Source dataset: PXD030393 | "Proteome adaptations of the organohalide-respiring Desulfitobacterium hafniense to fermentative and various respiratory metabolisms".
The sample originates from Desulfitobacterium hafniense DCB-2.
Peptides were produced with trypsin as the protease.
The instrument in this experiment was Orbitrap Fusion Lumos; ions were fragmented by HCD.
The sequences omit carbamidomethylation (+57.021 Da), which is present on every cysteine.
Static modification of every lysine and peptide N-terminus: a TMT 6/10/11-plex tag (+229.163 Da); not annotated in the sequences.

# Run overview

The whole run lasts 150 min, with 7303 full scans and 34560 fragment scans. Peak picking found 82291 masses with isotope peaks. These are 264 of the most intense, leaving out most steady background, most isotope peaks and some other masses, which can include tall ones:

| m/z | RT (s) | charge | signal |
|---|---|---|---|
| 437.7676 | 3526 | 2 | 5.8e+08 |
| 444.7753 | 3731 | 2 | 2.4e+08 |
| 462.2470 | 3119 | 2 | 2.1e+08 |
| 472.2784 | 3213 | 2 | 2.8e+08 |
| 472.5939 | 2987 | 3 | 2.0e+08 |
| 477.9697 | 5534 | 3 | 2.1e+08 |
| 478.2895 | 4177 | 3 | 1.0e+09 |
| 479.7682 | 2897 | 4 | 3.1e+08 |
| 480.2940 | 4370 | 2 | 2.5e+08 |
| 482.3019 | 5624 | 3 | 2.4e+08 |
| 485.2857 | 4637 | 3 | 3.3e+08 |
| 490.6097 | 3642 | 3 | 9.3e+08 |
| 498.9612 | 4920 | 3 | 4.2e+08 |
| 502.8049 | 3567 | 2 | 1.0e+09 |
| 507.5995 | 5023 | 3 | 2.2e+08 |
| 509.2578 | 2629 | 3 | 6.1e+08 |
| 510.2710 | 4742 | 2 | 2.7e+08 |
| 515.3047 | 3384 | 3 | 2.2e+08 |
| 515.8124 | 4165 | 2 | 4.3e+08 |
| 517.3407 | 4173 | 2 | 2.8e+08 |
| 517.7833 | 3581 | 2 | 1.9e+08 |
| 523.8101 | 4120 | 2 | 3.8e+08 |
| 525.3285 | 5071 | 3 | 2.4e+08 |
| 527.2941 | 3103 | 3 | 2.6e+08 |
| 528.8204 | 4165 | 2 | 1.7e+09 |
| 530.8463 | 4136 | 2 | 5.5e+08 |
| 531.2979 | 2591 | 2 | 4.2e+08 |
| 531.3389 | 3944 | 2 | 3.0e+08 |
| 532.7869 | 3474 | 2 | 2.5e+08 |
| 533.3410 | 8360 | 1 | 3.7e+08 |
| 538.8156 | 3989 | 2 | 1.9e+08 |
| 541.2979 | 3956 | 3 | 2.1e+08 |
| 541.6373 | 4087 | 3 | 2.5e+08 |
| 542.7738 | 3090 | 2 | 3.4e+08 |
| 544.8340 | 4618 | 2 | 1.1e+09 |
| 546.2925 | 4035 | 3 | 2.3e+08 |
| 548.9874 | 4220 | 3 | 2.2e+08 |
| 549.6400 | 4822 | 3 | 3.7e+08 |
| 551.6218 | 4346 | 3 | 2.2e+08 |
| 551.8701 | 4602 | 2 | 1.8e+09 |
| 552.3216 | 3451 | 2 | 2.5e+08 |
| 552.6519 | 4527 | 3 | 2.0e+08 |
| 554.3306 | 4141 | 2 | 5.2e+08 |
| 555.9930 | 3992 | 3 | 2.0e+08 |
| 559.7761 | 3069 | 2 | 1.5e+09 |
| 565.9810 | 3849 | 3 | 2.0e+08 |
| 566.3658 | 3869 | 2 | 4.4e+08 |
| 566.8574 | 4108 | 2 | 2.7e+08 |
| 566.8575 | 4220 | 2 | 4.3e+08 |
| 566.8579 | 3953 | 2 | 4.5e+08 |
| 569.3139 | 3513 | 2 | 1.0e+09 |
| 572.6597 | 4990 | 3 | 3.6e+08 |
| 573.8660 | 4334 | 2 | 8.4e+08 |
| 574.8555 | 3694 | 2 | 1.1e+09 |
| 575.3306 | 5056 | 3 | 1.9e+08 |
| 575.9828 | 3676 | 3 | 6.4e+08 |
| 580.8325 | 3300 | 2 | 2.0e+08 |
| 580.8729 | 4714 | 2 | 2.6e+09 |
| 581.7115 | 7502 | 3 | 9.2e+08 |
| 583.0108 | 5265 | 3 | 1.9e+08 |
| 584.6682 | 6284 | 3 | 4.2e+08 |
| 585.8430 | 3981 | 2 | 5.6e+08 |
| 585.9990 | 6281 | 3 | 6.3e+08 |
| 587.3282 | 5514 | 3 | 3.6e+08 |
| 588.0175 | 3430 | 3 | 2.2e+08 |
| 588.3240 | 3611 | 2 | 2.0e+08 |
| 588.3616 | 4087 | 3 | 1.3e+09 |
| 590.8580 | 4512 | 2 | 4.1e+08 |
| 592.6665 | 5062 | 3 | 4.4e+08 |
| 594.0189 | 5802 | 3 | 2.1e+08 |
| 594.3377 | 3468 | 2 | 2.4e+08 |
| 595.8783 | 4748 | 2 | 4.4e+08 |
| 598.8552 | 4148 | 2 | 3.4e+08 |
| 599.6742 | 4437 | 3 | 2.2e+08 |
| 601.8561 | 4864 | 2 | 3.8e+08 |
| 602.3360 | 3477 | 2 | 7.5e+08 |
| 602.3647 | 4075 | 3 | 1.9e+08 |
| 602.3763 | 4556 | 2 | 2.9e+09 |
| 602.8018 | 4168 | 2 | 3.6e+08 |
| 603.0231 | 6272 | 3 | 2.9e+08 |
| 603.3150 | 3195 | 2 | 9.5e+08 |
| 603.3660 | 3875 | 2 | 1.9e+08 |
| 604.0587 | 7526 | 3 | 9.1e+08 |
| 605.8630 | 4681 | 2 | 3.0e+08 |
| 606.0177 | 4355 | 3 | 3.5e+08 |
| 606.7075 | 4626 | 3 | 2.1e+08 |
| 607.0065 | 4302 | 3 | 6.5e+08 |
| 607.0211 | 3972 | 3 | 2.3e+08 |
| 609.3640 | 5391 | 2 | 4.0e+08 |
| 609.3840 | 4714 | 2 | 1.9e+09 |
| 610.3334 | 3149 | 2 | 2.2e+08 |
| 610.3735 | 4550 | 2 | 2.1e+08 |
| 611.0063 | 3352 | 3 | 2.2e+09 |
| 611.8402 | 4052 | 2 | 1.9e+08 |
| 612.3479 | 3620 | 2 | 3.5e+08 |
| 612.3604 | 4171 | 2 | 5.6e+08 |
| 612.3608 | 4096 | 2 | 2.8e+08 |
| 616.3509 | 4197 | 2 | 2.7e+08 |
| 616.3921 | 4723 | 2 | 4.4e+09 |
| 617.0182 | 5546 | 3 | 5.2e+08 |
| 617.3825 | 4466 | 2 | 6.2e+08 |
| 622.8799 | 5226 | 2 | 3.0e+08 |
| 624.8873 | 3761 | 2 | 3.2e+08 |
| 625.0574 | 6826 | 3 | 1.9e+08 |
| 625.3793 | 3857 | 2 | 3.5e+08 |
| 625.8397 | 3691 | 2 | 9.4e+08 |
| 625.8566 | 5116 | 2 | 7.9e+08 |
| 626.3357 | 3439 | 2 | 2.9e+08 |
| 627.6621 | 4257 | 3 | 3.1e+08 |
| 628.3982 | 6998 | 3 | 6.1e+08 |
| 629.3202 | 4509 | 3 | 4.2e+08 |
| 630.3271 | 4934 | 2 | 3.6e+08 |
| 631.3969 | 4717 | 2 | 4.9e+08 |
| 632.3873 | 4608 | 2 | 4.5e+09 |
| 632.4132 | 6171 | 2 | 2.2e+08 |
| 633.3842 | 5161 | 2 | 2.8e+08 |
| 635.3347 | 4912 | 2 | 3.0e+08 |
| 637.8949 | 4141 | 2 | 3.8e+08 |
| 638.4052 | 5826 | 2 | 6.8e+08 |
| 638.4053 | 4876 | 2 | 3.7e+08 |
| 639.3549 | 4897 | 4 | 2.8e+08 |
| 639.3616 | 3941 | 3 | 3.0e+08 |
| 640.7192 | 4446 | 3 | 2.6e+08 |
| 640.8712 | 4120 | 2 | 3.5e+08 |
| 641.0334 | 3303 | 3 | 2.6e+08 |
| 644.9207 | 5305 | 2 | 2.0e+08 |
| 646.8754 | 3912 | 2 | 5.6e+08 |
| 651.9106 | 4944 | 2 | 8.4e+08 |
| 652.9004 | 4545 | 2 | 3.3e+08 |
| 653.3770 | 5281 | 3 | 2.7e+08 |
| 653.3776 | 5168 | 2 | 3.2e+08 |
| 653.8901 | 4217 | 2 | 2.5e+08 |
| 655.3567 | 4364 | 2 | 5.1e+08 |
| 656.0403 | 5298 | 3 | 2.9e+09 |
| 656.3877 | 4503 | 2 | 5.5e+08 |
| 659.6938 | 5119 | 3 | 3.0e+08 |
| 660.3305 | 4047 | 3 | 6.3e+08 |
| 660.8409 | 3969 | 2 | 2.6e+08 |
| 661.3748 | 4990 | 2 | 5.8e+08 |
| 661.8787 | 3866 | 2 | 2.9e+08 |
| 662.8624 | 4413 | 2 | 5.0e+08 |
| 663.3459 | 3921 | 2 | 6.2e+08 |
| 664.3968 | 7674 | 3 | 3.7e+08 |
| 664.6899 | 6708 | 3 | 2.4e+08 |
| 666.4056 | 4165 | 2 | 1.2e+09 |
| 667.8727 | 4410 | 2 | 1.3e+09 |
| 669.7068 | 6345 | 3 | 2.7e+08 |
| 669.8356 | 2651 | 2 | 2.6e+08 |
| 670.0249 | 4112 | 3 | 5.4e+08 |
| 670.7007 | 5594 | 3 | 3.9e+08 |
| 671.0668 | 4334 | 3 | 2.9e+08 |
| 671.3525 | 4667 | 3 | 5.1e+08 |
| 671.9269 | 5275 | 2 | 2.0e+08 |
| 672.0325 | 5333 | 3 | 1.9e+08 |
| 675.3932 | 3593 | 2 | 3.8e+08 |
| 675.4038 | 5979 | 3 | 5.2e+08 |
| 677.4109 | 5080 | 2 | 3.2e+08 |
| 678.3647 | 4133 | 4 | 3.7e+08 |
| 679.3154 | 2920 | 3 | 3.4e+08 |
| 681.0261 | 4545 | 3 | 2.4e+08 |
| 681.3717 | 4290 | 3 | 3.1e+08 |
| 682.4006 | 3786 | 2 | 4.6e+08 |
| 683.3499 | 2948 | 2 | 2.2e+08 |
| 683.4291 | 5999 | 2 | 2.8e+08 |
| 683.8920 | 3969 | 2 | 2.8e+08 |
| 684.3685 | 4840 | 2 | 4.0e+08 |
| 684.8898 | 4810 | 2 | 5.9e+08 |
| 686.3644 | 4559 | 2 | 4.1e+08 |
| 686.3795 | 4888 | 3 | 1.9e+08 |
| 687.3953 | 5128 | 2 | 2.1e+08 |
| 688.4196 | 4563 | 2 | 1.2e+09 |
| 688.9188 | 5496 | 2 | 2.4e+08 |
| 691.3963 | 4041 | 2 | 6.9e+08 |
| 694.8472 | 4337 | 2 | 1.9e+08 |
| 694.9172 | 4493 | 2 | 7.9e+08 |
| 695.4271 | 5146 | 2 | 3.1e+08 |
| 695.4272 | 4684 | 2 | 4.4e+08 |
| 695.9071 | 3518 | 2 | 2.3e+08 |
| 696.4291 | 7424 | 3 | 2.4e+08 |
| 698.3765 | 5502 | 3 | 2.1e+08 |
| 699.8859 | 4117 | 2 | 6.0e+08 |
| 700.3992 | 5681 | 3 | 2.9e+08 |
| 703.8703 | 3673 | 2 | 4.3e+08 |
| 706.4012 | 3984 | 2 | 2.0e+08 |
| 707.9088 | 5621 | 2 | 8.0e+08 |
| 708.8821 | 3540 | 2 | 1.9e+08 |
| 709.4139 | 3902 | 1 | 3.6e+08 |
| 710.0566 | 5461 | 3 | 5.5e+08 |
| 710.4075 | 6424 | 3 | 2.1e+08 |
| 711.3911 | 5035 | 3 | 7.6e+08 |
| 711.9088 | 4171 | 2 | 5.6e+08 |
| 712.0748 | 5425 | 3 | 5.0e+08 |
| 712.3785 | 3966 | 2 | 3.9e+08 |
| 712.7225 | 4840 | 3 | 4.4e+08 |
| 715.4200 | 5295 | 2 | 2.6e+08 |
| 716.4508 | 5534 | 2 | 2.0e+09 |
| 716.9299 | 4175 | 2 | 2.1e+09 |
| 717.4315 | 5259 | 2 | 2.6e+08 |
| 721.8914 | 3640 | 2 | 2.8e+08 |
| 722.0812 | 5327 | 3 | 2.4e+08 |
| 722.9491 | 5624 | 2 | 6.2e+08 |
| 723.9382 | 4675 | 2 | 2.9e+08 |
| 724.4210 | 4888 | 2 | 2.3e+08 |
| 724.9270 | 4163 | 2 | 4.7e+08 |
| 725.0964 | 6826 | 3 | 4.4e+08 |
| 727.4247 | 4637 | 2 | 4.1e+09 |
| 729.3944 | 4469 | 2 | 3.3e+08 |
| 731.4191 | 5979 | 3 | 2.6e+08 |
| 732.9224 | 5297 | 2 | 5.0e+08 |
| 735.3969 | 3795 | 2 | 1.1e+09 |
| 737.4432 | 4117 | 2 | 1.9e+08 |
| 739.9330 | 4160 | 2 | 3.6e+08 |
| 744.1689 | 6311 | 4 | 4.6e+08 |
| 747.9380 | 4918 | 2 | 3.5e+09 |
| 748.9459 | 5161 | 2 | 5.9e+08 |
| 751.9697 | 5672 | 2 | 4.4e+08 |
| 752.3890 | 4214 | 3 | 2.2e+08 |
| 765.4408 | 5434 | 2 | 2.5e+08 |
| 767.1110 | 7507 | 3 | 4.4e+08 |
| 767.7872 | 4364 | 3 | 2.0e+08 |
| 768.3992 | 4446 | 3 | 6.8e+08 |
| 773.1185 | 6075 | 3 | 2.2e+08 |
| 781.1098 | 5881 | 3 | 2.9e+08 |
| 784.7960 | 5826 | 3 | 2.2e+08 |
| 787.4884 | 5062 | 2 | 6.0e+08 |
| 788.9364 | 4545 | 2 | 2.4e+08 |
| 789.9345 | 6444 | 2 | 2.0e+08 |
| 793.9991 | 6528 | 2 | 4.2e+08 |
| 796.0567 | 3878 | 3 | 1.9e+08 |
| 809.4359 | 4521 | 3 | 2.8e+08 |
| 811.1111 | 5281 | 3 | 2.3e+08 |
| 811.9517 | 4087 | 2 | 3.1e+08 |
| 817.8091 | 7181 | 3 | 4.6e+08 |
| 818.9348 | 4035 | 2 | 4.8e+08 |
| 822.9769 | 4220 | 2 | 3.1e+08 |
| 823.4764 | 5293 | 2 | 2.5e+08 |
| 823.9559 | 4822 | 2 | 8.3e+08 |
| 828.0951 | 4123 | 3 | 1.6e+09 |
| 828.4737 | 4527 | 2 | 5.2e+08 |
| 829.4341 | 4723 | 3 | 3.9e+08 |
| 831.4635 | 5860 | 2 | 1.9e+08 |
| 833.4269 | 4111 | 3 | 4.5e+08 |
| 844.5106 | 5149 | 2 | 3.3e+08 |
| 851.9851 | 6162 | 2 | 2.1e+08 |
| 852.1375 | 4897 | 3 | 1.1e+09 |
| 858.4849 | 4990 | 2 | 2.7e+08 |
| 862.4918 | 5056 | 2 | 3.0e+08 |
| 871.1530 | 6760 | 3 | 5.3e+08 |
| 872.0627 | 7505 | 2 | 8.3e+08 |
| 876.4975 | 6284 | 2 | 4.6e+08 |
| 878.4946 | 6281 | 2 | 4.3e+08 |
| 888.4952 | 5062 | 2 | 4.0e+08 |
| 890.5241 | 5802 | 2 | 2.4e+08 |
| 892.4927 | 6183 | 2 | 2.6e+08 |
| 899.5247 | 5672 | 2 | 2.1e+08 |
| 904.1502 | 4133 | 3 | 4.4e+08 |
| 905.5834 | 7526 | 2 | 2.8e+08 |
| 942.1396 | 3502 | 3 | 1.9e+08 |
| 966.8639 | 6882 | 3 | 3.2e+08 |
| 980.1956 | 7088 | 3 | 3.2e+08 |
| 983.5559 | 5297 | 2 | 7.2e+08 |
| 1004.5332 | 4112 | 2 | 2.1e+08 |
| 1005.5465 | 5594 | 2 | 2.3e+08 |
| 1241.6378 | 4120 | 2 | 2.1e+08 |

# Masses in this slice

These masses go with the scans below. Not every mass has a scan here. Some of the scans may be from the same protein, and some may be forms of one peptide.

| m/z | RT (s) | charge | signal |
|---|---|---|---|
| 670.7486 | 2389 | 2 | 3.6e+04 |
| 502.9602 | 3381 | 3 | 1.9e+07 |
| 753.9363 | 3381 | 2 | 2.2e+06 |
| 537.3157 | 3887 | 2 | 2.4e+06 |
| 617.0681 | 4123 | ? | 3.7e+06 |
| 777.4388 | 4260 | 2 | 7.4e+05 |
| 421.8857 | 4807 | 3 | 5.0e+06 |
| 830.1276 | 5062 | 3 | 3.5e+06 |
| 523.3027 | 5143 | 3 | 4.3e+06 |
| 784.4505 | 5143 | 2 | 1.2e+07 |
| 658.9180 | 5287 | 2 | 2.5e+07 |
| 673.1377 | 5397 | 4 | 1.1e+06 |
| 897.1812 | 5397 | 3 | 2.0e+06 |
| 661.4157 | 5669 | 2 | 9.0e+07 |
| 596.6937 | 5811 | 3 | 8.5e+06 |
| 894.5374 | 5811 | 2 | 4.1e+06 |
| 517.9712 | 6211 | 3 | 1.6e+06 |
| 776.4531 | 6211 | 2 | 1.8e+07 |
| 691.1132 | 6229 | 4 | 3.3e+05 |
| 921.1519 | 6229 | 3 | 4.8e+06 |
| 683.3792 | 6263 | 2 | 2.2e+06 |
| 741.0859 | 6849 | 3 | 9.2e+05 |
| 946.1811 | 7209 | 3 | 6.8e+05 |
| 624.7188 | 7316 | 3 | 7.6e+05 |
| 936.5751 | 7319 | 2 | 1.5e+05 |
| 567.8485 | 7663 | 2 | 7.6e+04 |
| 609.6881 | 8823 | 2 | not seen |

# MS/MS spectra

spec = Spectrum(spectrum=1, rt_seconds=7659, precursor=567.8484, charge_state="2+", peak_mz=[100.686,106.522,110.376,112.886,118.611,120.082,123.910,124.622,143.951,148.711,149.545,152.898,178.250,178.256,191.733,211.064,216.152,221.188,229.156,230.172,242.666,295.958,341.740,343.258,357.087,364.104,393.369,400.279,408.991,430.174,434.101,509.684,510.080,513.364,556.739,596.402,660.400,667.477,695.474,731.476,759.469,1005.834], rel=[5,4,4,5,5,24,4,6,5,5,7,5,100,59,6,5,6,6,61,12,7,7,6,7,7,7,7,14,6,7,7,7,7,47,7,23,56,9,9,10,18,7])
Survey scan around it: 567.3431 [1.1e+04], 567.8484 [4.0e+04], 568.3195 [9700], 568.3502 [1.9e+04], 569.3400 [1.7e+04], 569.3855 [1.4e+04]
Fragment annotation:
* 229.156 = y2+
* 343.258 = b1+
* 400.279 = b2+
* 513.364 = b3+
* 660.400 = b4+
* 759.469 = b5+
* 596.402 = b4-CH4SO+
* 695.474 = b5-CH4SO+
* 731.476 = a5+
* 120.082 = imm. F
* 230.172 = tag ion
Interpretation: LGLM(+15.99)VFPL (0.99)
Protein: Proton-translocating NADH-quinone oxidoreductase, chain M (Dhaf_3742, B8FRJ8)

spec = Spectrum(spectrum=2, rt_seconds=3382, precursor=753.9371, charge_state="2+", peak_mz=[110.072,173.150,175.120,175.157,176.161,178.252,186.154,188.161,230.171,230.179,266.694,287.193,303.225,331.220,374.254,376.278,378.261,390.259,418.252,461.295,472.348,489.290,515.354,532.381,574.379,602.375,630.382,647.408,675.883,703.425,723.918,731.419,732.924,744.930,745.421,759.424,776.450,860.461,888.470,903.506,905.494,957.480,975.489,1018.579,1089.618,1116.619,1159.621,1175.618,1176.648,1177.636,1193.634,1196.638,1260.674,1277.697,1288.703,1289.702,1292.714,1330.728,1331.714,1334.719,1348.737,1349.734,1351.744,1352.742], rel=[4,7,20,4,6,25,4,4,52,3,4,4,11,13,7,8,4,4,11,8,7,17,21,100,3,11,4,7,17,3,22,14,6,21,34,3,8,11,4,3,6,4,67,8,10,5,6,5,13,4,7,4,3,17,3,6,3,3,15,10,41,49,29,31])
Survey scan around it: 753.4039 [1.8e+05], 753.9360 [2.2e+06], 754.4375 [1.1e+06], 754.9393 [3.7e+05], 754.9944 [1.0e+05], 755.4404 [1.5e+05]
Fragment annotation:
* 175.120 = y1+
* 532.381 = y2+
* 647.408 = y3+
* 776.450 = y4+
* 905.494 = y5+
* 1018.579 = y6+
* 1089.618 = y7+
* 1176.648 = y8+
* 331.220 = b1+
* 418.252 = b2+
* 489.290 = b3+
* 602.375 = b4+
* 731.419 = b5+
* 860.461 = b6+
* 975.489 = b7+
* 515.354 = y2-NH3+
* 630.382 = y3-NH3+
* 759.424 = y4-NH3+
* 888.470 = y5-NH3+
* 1159.621 = y8-NH3+
* 957.480 = b7-H2O+
* 303.225 = a1+
* 390.259 = a2+
* 461.295 = a3+
* 574.379 = a4+
* 703.425 = a5+
* 744.930 = parent-H2O++
* 745.421 = parent-NH3++
* 230.171 = tag ion
Interpretation: TSALEEDKR (0.99)
Protein: Multifunctional fusion protein (secD, B8FQU8)

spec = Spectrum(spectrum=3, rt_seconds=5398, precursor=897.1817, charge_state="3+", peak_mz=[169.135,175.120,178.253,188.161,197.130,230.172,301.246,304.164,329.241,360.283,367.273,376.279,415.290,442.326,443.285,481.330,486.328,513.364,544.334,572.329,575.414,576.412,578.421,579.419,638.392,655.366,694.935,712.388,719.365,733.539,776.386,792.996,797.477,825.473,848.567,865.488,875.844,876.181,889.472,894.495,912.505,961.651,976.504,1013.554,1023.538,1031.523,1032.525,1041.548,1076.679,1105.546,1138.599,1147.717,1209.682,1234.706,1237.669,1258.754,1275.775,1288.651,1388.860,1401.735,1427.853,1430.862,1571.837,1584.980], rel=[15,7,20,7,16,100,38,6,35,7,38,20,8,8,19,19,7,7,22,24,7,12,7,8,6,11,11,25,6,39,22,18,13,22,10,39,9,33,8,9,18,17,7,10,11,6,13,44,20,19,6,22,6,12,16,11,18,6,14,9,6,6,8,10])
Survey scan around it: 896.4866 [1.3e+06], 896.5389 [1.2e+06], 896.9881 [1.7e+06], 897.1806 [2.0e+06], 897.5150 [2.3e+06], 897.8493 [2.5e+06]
Fragment annotation:
* 376.279 = y1+
* 733.539 = y2+
* 367.273 = y2++
* 848.567 = y3+
* 961.651 = y4+
* 481.330 = y4++
* 1076.679 = y5+
* 1147.717 = y6+
* 1275.775 = y7+
* 638.392 = y7++
* 1388.860 = y8+
* 694.935 = y8++
* 1584.980 = y10+
* 792.996 = y10++
* 329.241 = b1+
* 443.285 = b2+
* 572.329 = b3+
* 719.365 = b4+
* 776.386 = b5+
* 889.472 = b6+
* 976.504 = b7+
* 1105.546 = b8+
* 1258.754 = y7-NH3+
* 655.366 = b4-CH4SO+
* 712.388 = b5-CH4SO+
* 825.473 = b6-CH4SO+
* 912.505 = b7-CH4SO+
* 1041.548 = b8-CH4SO+
* 1138.599 = b9-CH4SO+
* 1237.669 = b10-CH4SO+
* 301.246 = a1+
* 415.290 = a2+
* 544.334 = a3+
* 875.844 = parent-CH4SO+++
* 169.135 = internal-PV-CO
* 197.130 = internal-PV
* 230.172 = tag ion
Interpretation: VNEM(+15.99)GLSEPVIQADLDKK (0.99)
Protein: Multifunctional fusion protein (secD, B8FQU8)

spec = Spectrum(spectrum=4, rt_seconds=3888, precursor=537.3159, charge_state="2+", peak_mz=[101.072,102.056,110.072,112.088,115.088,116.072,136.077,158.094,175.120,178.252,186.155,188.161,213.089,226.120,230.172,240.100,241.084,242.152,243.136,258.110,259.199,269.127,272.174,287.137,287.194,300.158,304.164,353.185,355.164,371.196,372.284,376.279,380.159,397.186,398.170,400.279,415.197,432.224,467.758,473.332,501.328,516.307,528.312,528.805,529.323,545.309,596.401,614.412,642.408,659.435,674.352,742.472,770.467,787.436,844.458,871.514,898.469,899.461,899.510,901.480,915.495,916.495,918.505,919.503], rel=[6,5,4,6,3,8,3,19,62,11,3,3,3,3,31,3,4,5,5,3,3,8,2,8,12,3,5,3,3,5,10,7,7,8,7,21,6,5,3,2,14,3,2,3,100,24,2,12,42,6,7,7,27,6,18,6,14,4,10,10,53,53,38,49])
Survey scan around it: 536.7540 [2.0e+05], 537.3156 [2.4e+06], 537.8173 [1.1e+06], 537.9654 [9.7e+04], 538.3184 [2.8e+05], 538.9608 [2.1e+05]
Fragment annotation:
* 175.120 = y1+
* 304.164 = y2+
* 432.224 = y3+
* 545.309 = y4+
* 674.352 = y5+
* 787.436 = y6+
* 287.194 = b1+
* 400.279 = b2+
* 529.323 = b3+
* 642.408 = b4+
* 770.467 = b5+
* 899.510 = b6+
* 158.094 = y1-NH3+
* 287.137 = y2-NH3+
* 415.197 = y3-NH3+
* 259.199 = a1+
* 372.284 = a2+
* 501.328 = a3+
* 614.412 = a4+
* 742.472 = a5+
* 871.514 = a6+
* 528.312 = parent-H2O++
* 528.805 = parent-NH3++
* 240.100 = internal-QE-H2O
* 242.152 = internal-IQ
* 243.136 = internal-LE
* 258.110 = internal-QE
* 353.185 = internal-EIQ-H2O
* 371.196 = internal-EIQ
* 101.072 = imm. Q
* 102.056 = imm. E
* 112.088 = imm. R-NH3
* 230.172 = tag ion
Interpretation: GLEIQER (0.99)
Protein: Riboflavin biosynthesis protein RibBA (ribBA, B8FXB5)

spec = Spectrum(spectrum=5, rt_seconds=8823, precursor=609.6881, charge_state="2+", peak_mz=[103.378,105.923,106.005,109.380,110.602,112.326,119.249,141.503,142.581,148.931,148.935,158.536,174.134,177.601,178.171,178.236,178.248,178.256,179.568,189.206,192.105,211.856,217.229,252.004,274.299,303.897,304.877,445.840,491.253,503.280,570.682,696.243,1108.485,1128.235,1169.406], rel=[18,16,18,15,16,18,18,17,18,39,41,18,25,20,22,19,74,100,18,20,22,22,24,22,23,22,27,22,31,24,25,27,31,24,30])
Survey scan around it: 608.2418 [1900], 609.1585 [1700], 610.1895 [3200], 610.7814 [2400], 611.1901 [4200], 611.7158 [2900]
Fragment annotation: none
Interpretation: unknown

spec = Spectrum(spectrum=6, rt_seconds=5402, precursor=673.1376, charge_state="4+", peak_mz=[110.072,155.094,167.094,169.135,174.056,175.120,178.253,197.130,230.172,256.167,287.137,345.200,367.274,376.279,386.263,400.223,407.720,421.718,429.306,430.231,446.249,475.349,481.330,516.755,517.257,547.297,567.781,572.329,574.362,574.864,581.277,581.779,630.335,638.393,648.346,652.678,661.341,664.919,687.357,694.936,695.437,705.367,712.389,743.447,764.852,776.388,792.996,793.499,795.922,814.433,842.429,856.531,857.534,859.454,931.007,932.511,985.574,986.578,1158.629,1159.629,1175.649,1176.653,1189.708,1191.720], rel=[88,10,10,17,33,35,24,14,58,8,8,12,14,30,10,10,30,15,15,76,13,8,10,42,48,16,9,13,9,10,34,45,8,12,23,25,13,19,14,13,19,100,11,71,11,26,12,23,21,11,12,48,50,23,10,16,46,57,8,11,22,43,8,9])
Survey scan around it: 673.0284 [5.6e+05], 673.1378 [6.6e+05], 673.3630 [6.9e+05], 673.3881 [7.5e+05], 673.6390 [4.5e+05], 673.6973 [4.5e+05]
The same neutral mass as scan 3, in a different charge state and at about the same time. Shared peaks include that scan's b3+, b5+, y1+, y2++, y4++, y7++, y8++ and y10++.
Fragment annotation:
* 376.279 = y1+
* 367.274 = y2++
* 481.330 = y4++
* 574.362 = y6++
* 638.393 = y7++
* 694.936 = y8++
* 792.996 = y10++
* 572.329 = b3+
* 776.388 = b5+
* 712.389 = b5-CH4SO+
* 230.172 = tag ion
* 574.864 = y6++ isotope
* 695.437 = y8++ isotope
Interpretation: VNEM(+15.99)GLSEPVIQADLDKK (0.90)
Protein: Multifunctional fusion protein (secD, B8FQU8)

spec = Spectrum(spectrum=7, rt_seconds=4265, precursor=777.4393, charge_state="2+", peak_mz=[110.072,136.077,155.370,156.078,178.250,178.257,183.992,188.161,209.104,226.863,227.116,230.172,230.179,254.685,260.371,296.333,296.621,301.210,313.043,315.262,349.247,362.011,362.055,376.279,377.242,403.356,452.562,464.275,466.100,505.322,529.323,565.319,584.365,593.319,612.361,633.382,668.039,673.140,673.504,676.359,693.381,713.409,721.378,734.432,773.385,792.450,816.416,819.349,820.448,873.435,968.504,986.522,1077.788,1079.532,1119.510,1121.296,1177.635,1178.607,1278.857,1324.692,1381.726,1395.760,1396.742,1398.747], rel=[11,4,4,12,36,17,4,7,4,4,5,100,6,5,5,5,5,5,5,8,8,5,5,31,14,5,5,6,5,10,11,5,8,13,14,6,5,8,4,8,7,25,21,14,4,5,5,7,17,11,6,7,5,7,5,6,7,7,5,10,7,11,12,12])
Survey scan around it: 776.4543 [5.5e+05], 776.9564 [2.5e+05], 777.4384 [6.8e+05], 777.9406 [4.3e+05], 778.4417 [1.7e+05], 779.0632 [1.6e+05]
Fragment annotation:
* 376.279 = y1+
* 505.322 = y2+
* 633.382 = y3+
* 734.432 = y4+
* 1177.635 = y8+
* 377.242 = b1+
* 464.275 = b2+
* 593.319 = b3+
* 721.378 = b4+
* 820.448 = b5+
* 1178.607 = b8+
* 349.247 = a1+
* 565.319 = a3+
* 693.381 = a4+
* 792.450 = a5+
* 230.172 = tag ion
Interpretation: FSQ(+0.98)QVTQEK (0.98)
Protein: Multifunctional fusion protein (secD, B8FQU8)

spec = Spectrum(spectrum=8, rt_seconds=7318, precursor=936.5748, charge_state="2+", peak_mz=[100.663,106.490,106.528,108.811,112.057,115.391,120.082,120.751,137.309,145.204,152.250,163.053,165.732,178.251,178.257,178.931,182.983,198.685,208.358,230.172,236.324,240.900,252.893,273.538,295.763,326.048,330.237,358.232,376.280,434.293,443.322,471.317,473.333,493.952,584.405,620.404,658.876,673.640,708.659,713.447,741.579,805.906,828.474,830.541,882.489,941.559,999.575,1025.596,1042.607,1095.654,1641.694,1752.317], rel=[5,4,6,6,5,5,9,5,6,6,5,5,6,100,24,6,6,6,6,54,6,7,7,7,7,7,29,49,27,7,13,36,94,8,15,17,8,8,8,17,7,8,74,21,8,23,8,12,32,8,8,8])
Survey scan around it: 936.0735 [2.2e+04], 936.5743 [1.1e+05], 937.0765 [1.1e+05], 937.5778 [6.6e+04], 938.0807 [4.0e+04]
Fragment annotation:
* 376.280 = y1+
* 473.333 = y2+
* 620.404 = y3+
* 830.541 = y5+
* 358.232 = b1+
* 471.317 = b2+
* 584.405 = b3+
* 713.447 = b4+
* 828.474 = b5+
* 941.559 = b6+
* 1042.607 = b7+
* 330.237 = a1+
* 443.322 = a2+
* 120.082 = imm. F
* 230.172 = tag ion
Interpretation: QLLEDLTPLFPK (0.99)
Protein: Site-specific DNA-methyltransferase (adenine-specific) (Dhaf_0179, B8FZG4)

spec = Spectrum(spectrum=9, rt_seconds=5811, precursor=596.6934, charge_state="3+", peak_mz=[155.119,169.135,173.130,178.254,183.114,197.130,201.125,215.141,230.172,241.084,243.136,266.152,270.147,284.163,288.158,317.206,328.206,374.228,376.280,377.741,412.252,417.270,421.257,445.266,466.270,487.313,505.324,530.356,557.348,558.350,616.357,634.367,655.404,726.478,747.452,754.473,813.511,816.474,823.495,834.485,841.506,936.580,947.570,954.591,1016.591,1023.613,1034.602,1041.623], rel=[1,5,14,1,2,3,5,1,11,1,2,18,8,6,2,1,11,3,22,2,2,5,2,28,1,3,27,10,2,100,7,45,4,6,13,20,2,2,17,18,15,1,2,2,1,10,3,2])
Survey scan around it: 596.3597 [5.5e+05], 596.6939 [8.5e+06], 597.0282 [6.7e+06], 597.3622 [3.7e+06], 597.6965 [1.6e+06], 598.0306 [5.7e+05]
Fragment annotation:
* 376.280 = y1+
* 505.324 = y2+
* 634.367 = y3+
* 747.452 = y4+
* 834.485 = y5+
* 947.570 = y6+
* 1034.602 = y7+
* 317.206 = b1+
* 374.228 = b2+
* 445.266 = b3+
* 558.350 = b4+
* 655.404 = b5+
* 754.473 = b6+
* 841.506 = b7+
* 954.591 = b8+
* 1041.623 = b9+
* 487.313 = y2-H2O+
* 616.357 = y3-H2O+
* 816.474 = y5-H2O+
* 1016.591 = y7-H2O+
* 823.495 = b7-H2O+
* 936.580 = b8-H2O+
* 1023.613 = b9-H2O+
* 417.270 = a3+
* 530.356 = a4+
* 726.478 = a6+
* 813.511 = a7+
* 169.135 = internal-PV-CO
* 173.130 = internal-SL-CO
* 183.114 = internal-SL-H2O
* 197.130 = internal-PV
* 201.125 = internal-SL
* 215.141 = internal-IE-CO
* 243.136 = internal-IE
* 266.152 = internal-PVS-H2O
* 270.147 = internal-SLS-H2O
* 284.163 = internal-PVS
* 288.158 = internal-SLS
* 230.172 = tag ion
Interpretation: SGALPVSLSIEEK (0.99)
Protein: Multifunctional fusion protein (secD, B8FQU8)

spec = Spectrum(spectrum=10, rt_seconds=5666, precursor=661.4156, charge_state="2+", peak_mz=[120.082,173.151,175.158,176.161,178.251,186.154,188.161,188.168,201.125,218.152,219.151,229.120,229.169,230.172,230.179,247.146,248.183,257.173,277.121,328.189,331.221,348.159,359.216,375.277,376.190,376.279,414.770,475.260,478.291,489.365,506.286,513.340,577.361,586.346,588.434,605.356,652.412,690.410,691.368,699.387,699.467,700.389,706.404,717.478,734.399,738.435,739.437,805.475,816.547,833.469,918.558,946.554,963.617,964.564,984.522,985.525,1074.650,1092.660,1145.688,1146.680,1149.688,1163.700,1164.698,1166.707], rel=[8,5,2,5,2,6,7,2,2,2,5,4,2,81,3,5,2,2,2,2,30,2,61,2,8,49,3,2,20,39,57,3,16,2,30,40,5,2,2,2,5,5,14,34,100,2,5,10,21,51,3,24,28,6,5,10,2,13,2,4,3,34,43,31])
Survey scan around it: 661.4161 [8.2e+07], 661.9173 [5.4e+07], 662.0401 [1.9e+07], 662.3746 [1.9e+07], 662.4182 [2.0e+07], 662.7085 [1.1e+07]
Fragment annotation:
* 376.279 = y1+
* 489.365 = y2+
* 588.434 = y3+
* 717.478 = y4+
* 816.547 = y5+
* 963.617 = y6+
* 359.216 = b1+
* 506.286 = b2+
* 605.356 = b3+
* 734.399 = b4+
* 833.469 = b5+
* 946.554 = b6+
* 699.467 = y4-H2O+
* 331.221 = a1+
* 478.291 = a2+
* 577.361 = a3+
* 706.404 = a4+
* 805.475 = a5+
* 918.558 = a6+
* 652.412 = parent-H2O++
* 201.125 = internal-VE-CO
* 219.151 = internal-FV-CO
* 229.120 = internal-VE
* 247.146 = internal-FV
* 328.189 = internal-VEV
* 376.190 = internal-FVE
* 475.260 = internal-FVEV
* 120.082 = imm. F
* 230.172 = tag ion
Interpretation: EFVEVLK (0.99)
Protein: Stage 0 sporulation protein A homolog (Dhaf_3481, B8FQ38)
Likely co-fragmented peptide: LQDNIGDIFPEHK/3 at m/z 662.04, with y2+ 513.340, b3+ 586.346, b4+ 700.389, y4+ 739.437, b7+ 985.525

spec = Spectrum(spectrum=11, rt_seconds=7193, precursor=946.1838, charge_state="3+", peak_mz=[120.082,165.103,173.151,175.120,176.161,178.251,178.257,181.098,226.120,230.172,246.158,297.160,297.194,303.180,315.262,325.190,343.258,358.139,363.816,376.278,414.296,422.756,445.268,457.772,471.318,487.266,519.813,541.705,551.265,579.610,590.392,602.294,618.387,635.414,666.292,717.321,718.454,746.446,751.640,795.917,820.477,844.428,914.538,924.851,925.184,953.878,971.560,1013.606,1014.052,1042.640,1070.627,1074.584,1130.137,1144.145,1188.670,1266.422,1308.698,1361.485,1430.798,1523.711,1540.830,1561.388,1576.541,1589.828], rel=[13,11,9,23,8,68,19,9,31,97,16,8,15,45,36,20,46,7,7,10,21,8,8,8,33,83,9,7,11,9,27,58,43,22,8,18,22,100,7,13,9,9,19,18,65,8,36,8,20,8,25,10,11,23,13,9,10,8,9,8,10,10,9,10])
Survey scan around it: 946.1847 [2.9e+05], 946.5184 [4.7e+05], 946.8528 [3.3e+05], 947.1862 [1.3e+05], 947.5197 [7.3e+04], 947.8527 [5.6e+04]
Fragment annotation:
* 175.120 = y1+
* 246.158 = y2+
* 551.265 = y5+
* 666.292 = y6+
* 343.258 = b1+
* 414.296 = b2+
* 471.318 = b3+
* 618.387 = b4+
* 746.446 = b5+
* 914.538 = b7+
* 971.560 = b8+
* 1070.627 = b9+
* 487.266 = y5-CH4SO+
* 602.294 = y6-CH4SO+
* 717.321 = y7-CH4SO+
* 1074.584 = y8-CH4SO+
* 1589.828 = y12-CH4SO+
* 315.262 = a1+
* 590.392 = a4+
* 718.454 = a5+
* 1042.640 = a9+
* 924.851 = parent-CH4SO+++
* 226.120 = internal-PAG
* 297.160 = internal-QPA
* 325.190 = internal-PAGV
* 120.082 = imm. F
* 230.172 = tag ion
Interpretation: LAGFQPAGVICEILKDDGTM(+15.99)AR (0.99)
Protein: Riboflavin biosynthesis protein RibBA (ribBA, B8FXB5)

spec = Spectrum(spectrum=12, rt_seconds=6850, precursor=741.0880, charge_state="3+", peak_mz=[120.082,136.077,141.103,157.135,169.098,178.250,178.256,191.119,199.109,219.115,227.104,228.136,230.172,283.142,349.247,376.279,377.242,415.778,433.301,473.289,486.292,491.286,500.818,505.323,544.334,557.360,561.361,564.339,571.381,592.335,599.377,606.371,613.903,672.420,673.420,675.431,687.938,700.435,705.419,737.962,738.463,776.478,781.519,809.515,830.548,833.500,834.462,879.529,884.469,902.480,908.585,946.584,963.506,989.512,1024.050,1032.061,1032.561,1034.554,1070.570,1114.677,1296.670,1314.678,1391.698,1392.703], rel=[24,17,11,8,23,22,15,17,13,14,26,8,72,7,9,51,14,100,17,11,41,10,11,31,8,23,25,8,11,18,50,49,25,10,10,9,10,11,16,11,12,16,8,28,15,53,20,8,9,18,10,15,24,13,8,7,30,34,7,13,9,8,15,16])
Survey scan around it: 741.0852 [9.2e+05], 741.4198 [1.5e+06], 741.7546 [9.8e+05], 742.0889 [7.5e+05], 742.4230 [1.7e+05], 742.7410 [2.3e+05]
Fragment annotation:
* 376.279 = y1+
* 433.301 = y2+
* 561.361 = y3+
* 830.548 = y5+
* 415.778 = y5++
* 473.289 = y6++
* 377.242 = b1+
* 491.286 = b2+
* 592.335 = b3+
* 705.419 = b4+
* 834.462 = b5+
* 963.506 = b6+
* 1034.554 = b7+
* 1391.698 = b10+
* 544.334 = y3-NH3+
* 700.435 = y4-NH3+
* 349.247 = a1+
* 564.339 = a3+
* 120.082 = imm. F
* 230.172 = tag ion
* 1392.703 = b10+ isotope
Interpretation: FNTIEEAIEDIRQGK (0.99)
Protein: Riboflavin biosynthesis protein RibBA (ribBA, B8FXB5)

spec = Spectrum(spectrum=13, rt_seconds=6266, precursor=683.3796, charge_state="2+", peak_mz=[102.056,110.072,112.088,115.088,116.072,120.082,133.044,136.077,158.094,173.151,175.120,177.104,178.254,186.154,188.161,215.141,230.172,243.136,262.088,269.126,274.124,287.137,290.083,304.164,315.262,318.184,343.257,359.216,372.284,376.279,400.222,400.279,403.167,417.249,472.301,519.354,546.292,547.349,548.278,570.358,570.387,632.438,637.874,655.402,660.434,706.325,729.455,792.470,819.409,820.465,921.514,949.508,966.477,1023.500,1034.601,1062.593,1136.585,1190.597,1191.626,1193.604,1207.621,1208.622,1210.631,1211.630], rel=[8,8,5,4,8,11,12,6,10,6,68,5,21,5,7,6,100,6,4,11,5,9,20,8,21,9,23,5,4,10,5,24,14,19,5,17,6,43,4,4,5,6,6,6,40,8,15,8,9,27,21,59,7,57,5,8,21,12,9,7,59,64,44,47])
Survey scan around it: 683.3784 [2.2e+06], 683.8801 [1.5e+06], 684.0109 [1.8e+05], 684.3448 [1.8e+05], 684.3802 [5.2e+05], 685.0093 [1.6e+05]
Fragment annotation:
* 175.120 = y1+
* 304.164 = y2+
* 417.249 = y3+
* 546.292 = y4+
* 706.325 = y5+
* 819.409 = y6+
* 966.477 = y7+
* 1023.500 = y8+
* 343.257 = b1+
* 400.279 = b2+
* 547.349 = b3+
* 660.434 = b4+
* 820.465 = b5+
* 949.508 = b6+
* 1062.593 = b7+
* 158.094 = y1-NH3+
* 287.137 = y2-NH3+
* 400.222 = y3-NH3+
* 315.262 = a1+
* 372.284 = a2+
* 519.354 = a3+
* 632.438 = a4+
* 792.470 = a5+
* 921.514 = a6+
* 1034.601 = a7+
* 215.141 = internal-EI-CO
* 243.136 = internal-EI
* 262.088 = internal-CE-CO
* 274.124 = internal-LC
* 290.083 = internal-CE
* 318.184 = internal-GFL
* 403.167 = internal-LCE
* 102.056 = imm. E
* 112.088 = imm. R-NH3
* 120.082 = imm. F
* 133.044 = imm. C(cam)
* 230.172 = tag ion
Interpretation: LGFLCEIER (0.99)
Protein: NAD kinase (nadK, B8FQ43)

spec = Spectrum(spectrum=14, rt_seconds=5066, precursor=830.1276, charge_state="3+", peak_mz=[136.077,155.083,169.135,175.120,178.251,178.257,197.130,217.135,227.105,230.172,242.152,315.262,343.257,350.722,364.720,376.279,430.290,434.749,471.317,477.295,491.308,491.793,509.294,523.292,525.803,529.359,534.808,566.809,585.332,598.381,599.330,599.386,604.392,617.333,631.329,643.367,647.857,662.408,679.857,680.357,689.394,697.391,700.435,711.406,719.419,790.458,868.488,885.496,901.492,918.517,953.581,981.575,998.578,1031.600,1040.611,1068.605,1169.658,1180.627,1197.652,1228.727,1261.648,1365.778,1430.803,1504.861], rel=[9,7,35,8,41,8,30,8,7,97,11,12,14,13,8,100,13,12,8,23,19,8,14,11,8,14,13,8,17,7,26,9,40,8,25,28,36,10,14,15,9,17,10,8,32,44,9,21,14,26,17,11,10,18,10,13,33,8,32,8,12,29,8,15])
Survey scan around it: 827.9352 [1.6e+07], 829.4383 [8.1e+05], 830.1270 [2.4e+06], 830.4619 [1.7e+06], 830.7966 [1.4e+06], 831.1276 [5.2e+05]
Fragment annotation:
* 376.279 = y1+
* 491.308 = y2+
* 604.392 = y3+
* 719.419 = y4+
* 790.458 = y5+
* 918.517 = y6+
* 1031.600 = y7+
* 599.386 = b3+
* 364.720 = b4++
* 523.292 = b7++
* 566.809 = b8++
* 1261.648 = b9+
* 631.329 = b9++
* 679.857 = b10++
* 901.492 = y6-NH3+
* 711.406 = b4-NH3+
* 868.488 = b6-CH4SO+
* 981.575 = b7-CH4SO+
* 1068.605 = b8-CH4SO+
* 1197.652 = b9-CH4SO+
* 230.172 = tag ion
* 680.357 = b10++ isotope
Interpretation: RVNEM(+15.99)GLSEPVIQADLDK (0.99)
Protein: Multifunctional fusion protein (secD, B8FQU8)

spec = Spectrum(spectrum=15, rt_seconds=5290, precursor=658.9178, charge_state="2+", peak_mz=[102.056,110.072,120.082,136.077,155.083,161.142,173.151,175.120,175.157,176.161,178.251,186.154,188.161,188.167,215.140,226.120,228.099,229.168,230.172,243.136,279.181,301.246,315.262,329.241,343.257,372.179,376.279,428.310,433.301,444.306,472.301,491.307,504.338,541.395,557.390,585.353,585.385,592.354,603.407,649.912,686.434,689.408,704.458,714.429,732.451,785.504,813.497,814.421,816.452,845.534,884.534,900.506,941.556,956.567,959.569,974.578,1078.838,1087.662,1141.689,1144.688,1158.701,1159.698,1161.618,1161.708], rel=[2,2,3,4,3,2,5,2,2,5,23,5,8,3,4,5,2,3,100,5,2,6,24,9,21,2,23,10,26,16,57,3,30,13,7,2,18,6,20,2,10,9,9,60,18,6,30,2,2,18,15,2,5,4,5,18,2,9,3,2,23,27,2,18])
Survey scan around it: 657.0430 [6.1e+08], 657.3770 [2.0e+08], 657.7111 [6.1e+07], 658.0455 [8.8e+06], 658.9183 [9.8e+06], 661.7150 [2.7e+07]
Fragment annotation:
* 376.279 = y1+
* 433.301 = y2+
* 504.338 = y3+
* 603.407 = y4+
* 732.451 = y5+
* 845.534 = y6+
* 974.578 = y7+
* 343.257 = b1+
* 472.301 = b2+
* 585.385 = b3+
* 714.429 = b4+
* 813.497 = b5+
* 884.534 = b6+
* 941.556 = b7+
* 956.567 = y7-H2O+
* 315.262 = a1+
* 444.306 = a2+
* 557.390 = a3+
* 686.434 = a4+
* 785.504 = a5+
* 649.912 = parent-H2O++
* 215.140 = internal-EI-CO
* 243.136 = internal-EI
* 372.179 = internal-EIE
* 102.056 = imm. E
* 230.172 = tag ion
Interpretation: LEIEVAGK (0.90)

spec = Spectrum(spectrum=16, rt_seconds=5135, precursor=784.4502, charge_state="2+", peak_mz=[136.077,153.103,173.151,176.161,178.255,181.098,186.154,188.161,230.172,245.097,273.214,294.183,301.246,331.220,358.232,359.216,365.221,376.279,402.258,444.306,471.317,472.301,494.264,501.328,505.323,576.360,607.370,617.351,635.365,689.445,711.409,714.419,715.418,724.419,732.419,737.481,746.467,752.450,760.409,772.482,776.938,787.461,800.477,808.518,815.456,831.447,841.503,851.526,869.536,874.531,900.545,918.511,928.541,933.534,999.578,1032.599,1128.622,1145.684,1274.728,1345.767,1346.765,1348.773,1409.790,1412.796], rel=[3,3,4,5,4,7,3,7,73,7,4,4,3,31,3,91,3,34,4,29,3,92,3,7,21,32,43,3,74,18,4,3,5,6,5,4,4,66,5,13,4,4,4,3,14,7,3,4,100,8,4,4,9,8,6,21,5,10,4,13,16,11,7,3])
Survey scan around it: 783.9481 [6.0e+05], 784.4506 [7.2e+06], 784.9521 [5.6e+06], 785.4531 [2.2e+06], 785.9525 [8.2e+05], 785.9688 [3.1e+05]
Fragment annotation:
* 376.279 = y1+
* 505.323 = y2+
* 576.360 = y3+
* 689.445 = y4+
* 933.534 = y6+
* 359.216 = b1+
* 472.301 = b2+
* 635.365 = b3+
* 732.419 = b4+
* 772.482 = y5-CH4SO+
* 869.536 = y6-CH4SO+
* 1032.599 = y7-CH4SO+
* 1145.684 = y8-CH4SO+
* 617.351 = b3-H2O+
* 815.456 = b5-CH4SO+
* 928.541 = b6-CH4SO+
* 999.578 = b7-CH4SO+
* 1128.622 = b8-CH4SO+
* 331.220 = a1+
* 444.306 = a2+
* 607.370 = a3+
* 752.450 = parent-CH4SO++
* 245.097 = internal-PM(+15.99)
* 136.077 = imm. Y
* 230.172 = tag ion
Interpretation: ELYPM(+15.99)IAEK (0.99)
Protein: Stage 0 sporulation protein A homolog (Dhaf_3481, B8FQ38)

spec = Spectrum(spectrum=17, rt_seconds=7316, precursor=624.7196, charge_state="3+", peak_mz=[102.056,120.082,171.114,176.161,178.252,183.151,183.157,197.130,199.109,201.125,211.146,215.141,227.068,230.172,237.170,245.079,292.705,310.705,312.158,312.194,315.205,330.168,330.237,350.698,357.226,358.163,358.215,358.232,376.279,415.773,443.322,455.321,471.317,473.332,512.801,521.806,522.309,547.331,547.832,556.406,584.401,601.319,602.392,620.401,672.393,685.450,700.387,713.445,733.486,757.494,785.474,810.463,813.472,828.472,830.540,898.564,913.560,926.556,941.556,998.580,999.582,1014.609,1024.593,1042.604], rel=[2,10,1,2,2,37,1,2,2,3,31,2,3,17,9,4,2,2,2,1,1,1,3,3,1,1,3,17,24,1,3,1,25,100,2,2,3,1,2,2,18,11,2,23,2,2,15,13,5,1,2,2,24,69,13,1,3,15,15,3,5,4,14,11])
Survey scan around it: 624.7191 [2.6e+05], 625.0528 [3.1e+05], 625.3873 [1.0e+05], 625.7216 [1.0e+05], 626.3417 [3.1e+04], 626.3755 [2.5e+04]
The same neutral mass as scan 8, in a different charge state and at about the same time. Recurring here: that scan's b4+, b5+, b6+, b7+, y1+, y2+, y3+ and y5+.
Fragment annotation:
* 376.279 = y1+
* 473.332 = y2+
* 237.170 = y2++
* 620.401 = y3+
* 310.705 = y3++
* 733.486 = y4+
* 830.540 = y5+
* 415.773 = y5++
* 358.232 = b1+
* 471.317 = b2+
* 584.401 = b3+
* 713.445 = b4+
* 828.472 = b5+
* 941.556 = b6+
* 1042.604 = b7+
* 455.321 = y2-H2O+
* 602.392 = y3-H2O+
* 810.463 = b5-H2O+
* 1024.593 = b7-H2O+
* 330.237 = a1+
* 443.322 = a2+
* 556.406 = a3+
* 685.450 = a4+
* 913.560 = a6+
* 1014.609 = a7+
* 171.114 = internal-TP-CO
* 183.151 = internal-PL-CO
* 197.130 = internal-LT-H2O
* 199.109 = internal-TP
* 211.146 = internal-PL
* 215.141 = internal-LT
* 227.068 = internal-ED-H2O
* 245.079 = internal-ED
* 312.158 = internal-DLT-H2O
* 312.194 = internal-LTP
* 330.168 = internal-DLT
* 358.163 = internal-LED
* 358.215 = internal-PLF
* 102.056 = imm. E
* 120.082 = imm. F
* 230.172 = tag ion
Interpretation: QLLEDLTPLFPK (0.99)
Protein: Site-specific DNA-methyltransferase (adenine-specific) (Dhaf_0179, B8FZG4)

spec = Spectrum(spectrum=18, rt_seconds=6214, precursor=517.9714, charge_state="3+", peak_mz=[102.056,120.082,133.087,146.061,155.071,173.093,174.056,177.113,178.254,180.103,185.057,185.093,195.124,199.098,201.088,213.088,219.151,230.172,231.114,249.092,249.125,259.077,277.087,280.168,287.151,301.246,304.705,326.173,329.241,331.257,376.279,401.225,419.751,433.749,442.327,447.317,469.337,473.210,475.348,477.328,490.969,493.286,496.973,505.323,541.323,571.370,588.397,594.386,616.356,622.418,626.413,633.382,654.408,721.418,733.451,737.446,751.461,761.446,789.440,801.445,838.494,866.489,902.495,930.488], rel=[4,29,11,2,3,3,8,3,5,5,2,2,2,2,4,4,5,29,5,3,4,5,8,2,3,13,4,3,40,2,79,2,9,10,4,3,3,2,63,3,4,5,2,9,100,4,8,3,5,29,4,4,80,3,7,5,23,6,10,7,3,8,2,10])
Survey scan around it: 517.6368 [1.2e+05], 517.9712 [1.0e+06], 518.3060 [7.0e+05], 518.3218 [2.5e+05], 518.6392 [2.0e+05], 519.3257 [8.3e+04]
Fragment annotation:
* 376.279 = y1+
* 475.348 = y2+
* 622.418 = y3+
* 751.461 = y4+
* 329.241 = b1+
* 541.323 = b3+
* 654.408 = b4+
* 801.445 = b5+
* 930.488 = b6+
* 733.451 = y4-H2O+
* 737.446 = b5-CH4SO+
* 866.489 = b6-CH4SO+
* 301.246 = a1+
* 626.413 = a4+
* 902.495 = a6+
* 185.093 = internal-PD-CO
* 213.088 = internal-PD
* 249.092 = internal-M(+15.99)E-CO
* 259.077 = internal-M(+15.99)E-H2O
* 277.087 = internal-M(+15.99)E
* 326.173 = internal-PDL
* 473.210 = internal-PDLM(+15.99)
* 102.056 = imm. E
* 120.082 = imm. F
* 230.172 = tag ion
Interpretation: VPDLM(+15.99)EFVK (0.99)
Protein: Riboflavin biosynthesis protein RibBA (ribBA, B8FXB5)

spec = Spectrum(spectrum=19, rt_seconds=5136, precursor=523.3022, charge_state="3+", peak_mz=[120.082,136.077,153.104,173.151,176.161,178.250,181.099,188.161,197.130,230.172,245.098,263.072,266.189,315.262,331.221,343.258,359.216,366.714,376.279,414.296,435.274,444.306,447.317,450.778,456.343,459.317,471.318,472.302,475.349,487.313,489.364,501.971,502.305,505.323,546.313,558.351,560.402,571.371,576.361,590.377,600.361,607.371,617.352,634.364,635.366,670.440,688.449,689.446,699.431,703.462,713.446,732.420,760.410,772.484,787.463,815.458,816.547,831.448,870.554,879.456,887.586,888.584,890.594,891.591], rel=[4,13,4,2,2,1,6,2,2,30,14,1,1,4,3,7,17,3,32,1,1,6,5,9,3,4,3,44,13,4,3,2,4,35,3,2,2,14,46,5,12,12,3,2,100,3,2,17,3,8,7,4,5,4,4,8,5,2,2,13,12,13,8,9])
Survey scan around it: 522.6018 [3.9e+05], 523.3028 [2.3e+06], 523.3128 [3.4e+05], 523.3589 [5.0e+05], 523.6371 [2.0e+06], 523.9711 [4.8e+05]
The same neutral mass as scan 16, at another charge and at about the same time. Shared peaks include that scan's b1+, b2+, b3+, b4+, y1+, y2+, y3+ and y4+.
Fragment annotation:
* 376.279 = y1+
* 505.323 = y2+
* 576.361 = y3+
* 689.446 = y4+
* 359.216 = b1+
* 472.302 = b2+
* 635.366 = b3+
* 732.420 = b4+
* 879.456 = b5+
* 487.313 = y2-H2O+
* 558.351 = y3-H2O+
* 772.484 = y5-CH4SO+
* 617.352 = b3-H2O+
* 815.458 = b5-CH4SO+
* 331.221 = a1+
* 444.306 = a2+
* 607.371 = a3+
* 501.971 = parent-CH4SO+++
* 245.098 = internal-PM(+15.99)
* 136.077 = imm. Y
* 230.172 = tag ion
Interpretation: ELYPM(+15.99)IAEK (0.99)
Protein: Stage 0 sporulation protein A homolog (Dhaf_3481, B8FQ38)

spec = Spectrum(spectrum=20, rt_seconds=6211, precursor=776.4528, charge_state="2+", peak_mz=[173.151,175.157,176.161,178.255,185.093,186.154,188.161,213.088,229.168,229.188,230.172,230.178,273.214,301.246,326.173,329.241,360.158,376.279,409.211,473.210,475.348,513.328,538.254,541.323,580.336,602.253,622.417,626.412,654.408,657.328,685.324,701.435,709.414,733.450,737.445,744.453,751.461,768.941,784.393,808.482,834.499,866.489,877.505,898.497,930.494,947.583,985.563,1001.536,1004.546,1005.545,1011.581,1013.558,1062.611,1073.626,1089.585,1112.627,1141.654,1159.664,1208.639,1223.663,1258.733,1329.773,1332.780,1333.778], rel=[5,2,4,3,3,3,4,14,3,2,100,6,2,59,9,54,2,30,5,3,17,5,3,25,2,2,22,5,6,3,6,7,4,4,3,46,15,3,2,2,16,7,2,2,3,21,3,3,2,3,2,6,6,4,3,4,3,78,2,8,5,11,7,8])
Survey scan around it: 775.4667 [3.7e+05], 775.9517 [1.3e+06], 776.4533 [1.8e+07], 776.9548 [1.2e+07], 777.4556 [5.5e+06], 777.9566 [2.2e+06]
The same neutral mass as scan 18, in a different charge state and at about the same time. The peaks in common include that scan's b1+, b3+, b4+, b6+, y1+, y2+, y3+ and y4+.
Fragment annotation:
* 376.279 = y1+
* 475.348 = y2+
* 622.417 = y3+
* 751.461 = y4+
* 898.497 = y5+
* 1011.581 = y6+
* 1223.663 = y8+
* 329.241 = b1+
* 541.323 = b3+
* 654.408 = b4+
* 930.494 = b6+
* 733.450 = y4-H2O+
* 834.499 = y5-CH4SO+
* 947.583 = y6-CH4SO+
* 1062.611 = y7-CH4SO+
* 1159.664 = y8-CH4SO+
* 737.445 = b5-CH4SO+
* 866.489 = b6-CH4SO+
* 1013.558 = b7-CH4SO+
* 1112.627 = b8-CH4SO+
* 301.246 = a1+
* 513.328 = a3+
* 626.412 = a4+
* 744.453 = parent-CH4SO++
* 326.173 = internal-PDL
* 473.210 = internal-PDLM(+15.99)
* 602.253 = internal-PDLM(+15.99)E
* 230.172 = tag ion
Interpretation: VPDLM(+15.99)EFVK (0.99)
Protein: Riboflavin biosynthesis protein RibBA (ribBA, B8FXB5)

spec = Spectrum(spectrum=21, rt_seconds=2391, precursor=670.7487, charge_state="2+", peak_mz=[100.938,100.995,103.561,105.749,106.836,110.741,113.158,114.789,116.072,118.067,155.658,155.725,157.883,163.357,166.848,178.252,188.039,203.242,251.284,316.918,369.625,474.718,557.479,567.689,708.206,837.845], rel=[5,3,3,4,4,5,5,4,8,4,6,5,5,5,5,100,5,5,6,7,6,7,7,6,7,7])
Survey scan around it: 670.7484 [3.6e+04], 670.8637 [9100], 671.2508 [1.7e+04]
Fragment annotation: none
Interpretation: unknown

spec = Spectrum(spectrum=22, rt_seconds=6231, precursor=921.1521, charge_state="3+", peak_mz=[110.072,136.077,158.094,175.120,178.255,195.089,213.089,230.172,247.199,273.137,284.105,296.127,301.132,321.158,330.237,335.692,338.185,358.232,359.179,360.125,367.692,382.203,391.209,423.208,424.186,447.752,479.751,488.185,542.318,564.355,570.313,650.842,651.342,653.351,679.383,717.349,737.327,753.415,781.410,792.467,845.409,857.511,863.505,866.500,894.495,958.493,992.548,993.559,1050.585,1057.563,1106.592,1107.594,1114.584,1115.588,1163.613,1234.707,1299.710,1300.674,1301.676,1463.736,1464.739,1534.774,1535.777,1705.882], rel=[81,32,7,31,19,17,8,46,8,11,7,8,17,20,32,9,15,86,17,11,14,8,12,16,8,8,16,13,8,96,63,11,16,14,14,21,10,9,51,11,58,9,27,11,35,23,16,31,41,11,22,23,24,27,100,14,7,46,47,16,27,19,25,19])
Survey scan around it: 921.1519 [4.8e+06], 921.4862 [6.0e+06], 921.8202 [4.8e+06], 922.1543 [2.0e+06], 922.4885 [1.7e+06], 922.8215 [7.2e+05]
Fragment annotation:
* 175.120 = y1+
* 338.185 = y2+
* 564.355 = y4+
* 679.383 = y5+
* 792.467 = y6+
* 863.505 = y7+
* 992.548 = y8+
* 1106.592 = y9+
* 1163.613 = y10+
* 1300.674 = y11+
* 650.842 = y11++
* 1463.736 = y12+
* 1534.774 = y13+
* 358.232 = b1+
* 570.313 = b3+
* 717.349 = b4+
* 845.409 = b5+
* 958.493 = b6+
* 1057.563 = b7+
* 1114.584 = b8+
* 158.094 = y1-NH3+
* 321.158 = y2-NH3+
* 653.351 = b4-CH4SO+
* 781.410 = b5-CH4SO+
* 894.495 = b6-CH4SO+
* 993.559 = b7-CH4SO+
* 1050.585 = b8-CH4SO+
* 1234.707 = b10-CH4SO+
* 330.237 = a1+
* 542.318 = a3+
* 195.089 = internal-HG
* 213.089 = internal-PD
* 273.137 = internal-YH-CO
* 301.132 = internal-YH
* 360.125 = internal-PDM(+15.99)
* 488.185 = internal-PDM(+15.99)Q
* 110.072 = imm. H
* 136.077 = imm. Y
* 230.172 = tag ion
* 651.342 = y11++ isotope
* 1107.594 = y9+ isotope
* 1115.588 = b8+ isotope
* 1301.676 = y11+ isotope
* 1464.739 = y12+ isotope
* 1535.777 = y13+ isotope
Interpretation: QPDM(+15.99)QLVGIAYHGNEALDLIYR (0.99)
Protein: Stage 0 sporulation protein A homolog (Dhaf_3481, B8FQ38)

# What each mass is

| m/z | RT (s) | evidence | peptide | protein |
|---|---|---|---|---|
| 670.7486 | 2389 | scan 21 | unlabelled | - |
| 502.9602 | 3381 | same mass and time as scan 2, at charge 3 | TSALEEDKR | secD |
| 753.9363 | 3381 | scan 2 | TSALEEDKR | secD |
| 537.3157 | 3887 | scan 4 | GLEIQER | ribBA |
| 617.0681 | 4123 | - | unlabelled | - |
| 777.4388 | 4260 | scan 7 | FSQ(+0.98)QVTQEK | secD |
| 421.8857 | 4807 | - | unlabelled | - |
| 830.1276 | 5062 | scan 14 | RVNEM(+15.99)GLSEPVIQADLDK | secD |
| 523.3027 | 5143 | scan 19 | ELYPM(+15.99)IAEK | Stage 0 sporulation protein A homolog (B8FQ38) |
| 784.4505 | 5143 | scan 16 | ELYPM(+15.99)IAEK | Stage 0 sporulation protein A homolog (B8FQ38) |
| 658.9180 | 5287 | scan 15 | LEIEVAGK | - |
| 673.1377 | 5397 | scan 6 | VNEM(+15.99)GLSEPVIQADLDKK | secD |
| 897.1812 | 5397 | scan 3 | VNEM(+15.99)GLSEPVIQADLDKK | secD |
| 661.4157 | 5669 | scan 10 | EFVEVLK | Stage 0 sporulation protein A homolog (B8FQ38) |
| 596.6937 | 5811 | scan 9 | SGALPVSLSIEEK | secD |
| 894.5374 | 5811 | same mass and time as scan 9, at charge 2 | SGALPVSLSIEEK | secD |
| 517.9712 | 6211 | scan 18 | VPDLM(+15.99)EFVK | ribBA |
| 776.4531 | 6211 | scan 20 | VPDLM(+15.99)EFVK | ribBA |
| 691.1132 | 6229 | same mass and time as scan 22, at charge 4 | QPDM(+15.99)QLVGIAYHGNEALDLIYR | Stage 0 sporulation protein A homolog (B8FQ38) |
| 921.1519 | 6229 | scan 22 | QPDM(+15.99)QLVGIAYHGNEALDLIYR | Stage 0 sporulation protein A homolog (B8FQ38) |
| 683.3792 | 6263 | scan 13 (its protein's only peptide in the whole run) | LGFLCEIER | nadK (rests on one peptide) |
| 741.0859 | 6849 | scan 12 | FNTIEEAIEDIRQGK | ribBA |
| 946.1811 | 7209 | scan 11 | LAGFQPAGVICEILKDDGTM(+15.99)AR | ribBA |
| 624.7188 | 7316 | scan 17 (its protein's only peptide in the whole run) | QLLEDLTPLFPK | Site-specific DNA-methyltransferase (adenine-specific) (B8FZG4) (rests on one peptide) |
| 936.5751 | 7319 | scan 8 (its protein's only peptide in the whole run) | QLLEDLTPLFPK | Site-specific DNA-methyltransferase (adenine-specific) (B8FZG4) (rests on one peptide) |
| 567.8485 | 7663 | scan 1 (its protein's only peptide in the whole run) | LGLM(+15.99)VFPL | Proton-translocating NADH-quinone oxidoreductase, chain M (B8FRJ8) (rests on one peptide) |
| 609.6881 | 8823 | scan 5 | unlabelled | - |

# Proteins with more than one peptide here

- Scans 2, 3, 6, 7, 9 and 14: 5 peptides of Multifunctional fusion protein (secD, B8FQU8). These scans cover residues 74-92, 214-226, 484-492 and 520-528 of its 735 residues.
- Scans 4, 11, 12, 18 and 20: 4 peptides of Riboflavin biosynthesis protein RibBA (ribBA, B8FXB5). These scans cover residues 5-19, 154-184 and 366-372 of its 402 residues.
- Scans 10, 16, 19 and 22: 3 peptides of Stage 0 sporulation protein A homolog (Dhaf_3481, B8FQ38). These scans cover residues 15-21, 27-48 and 202-210 of its 272 residues.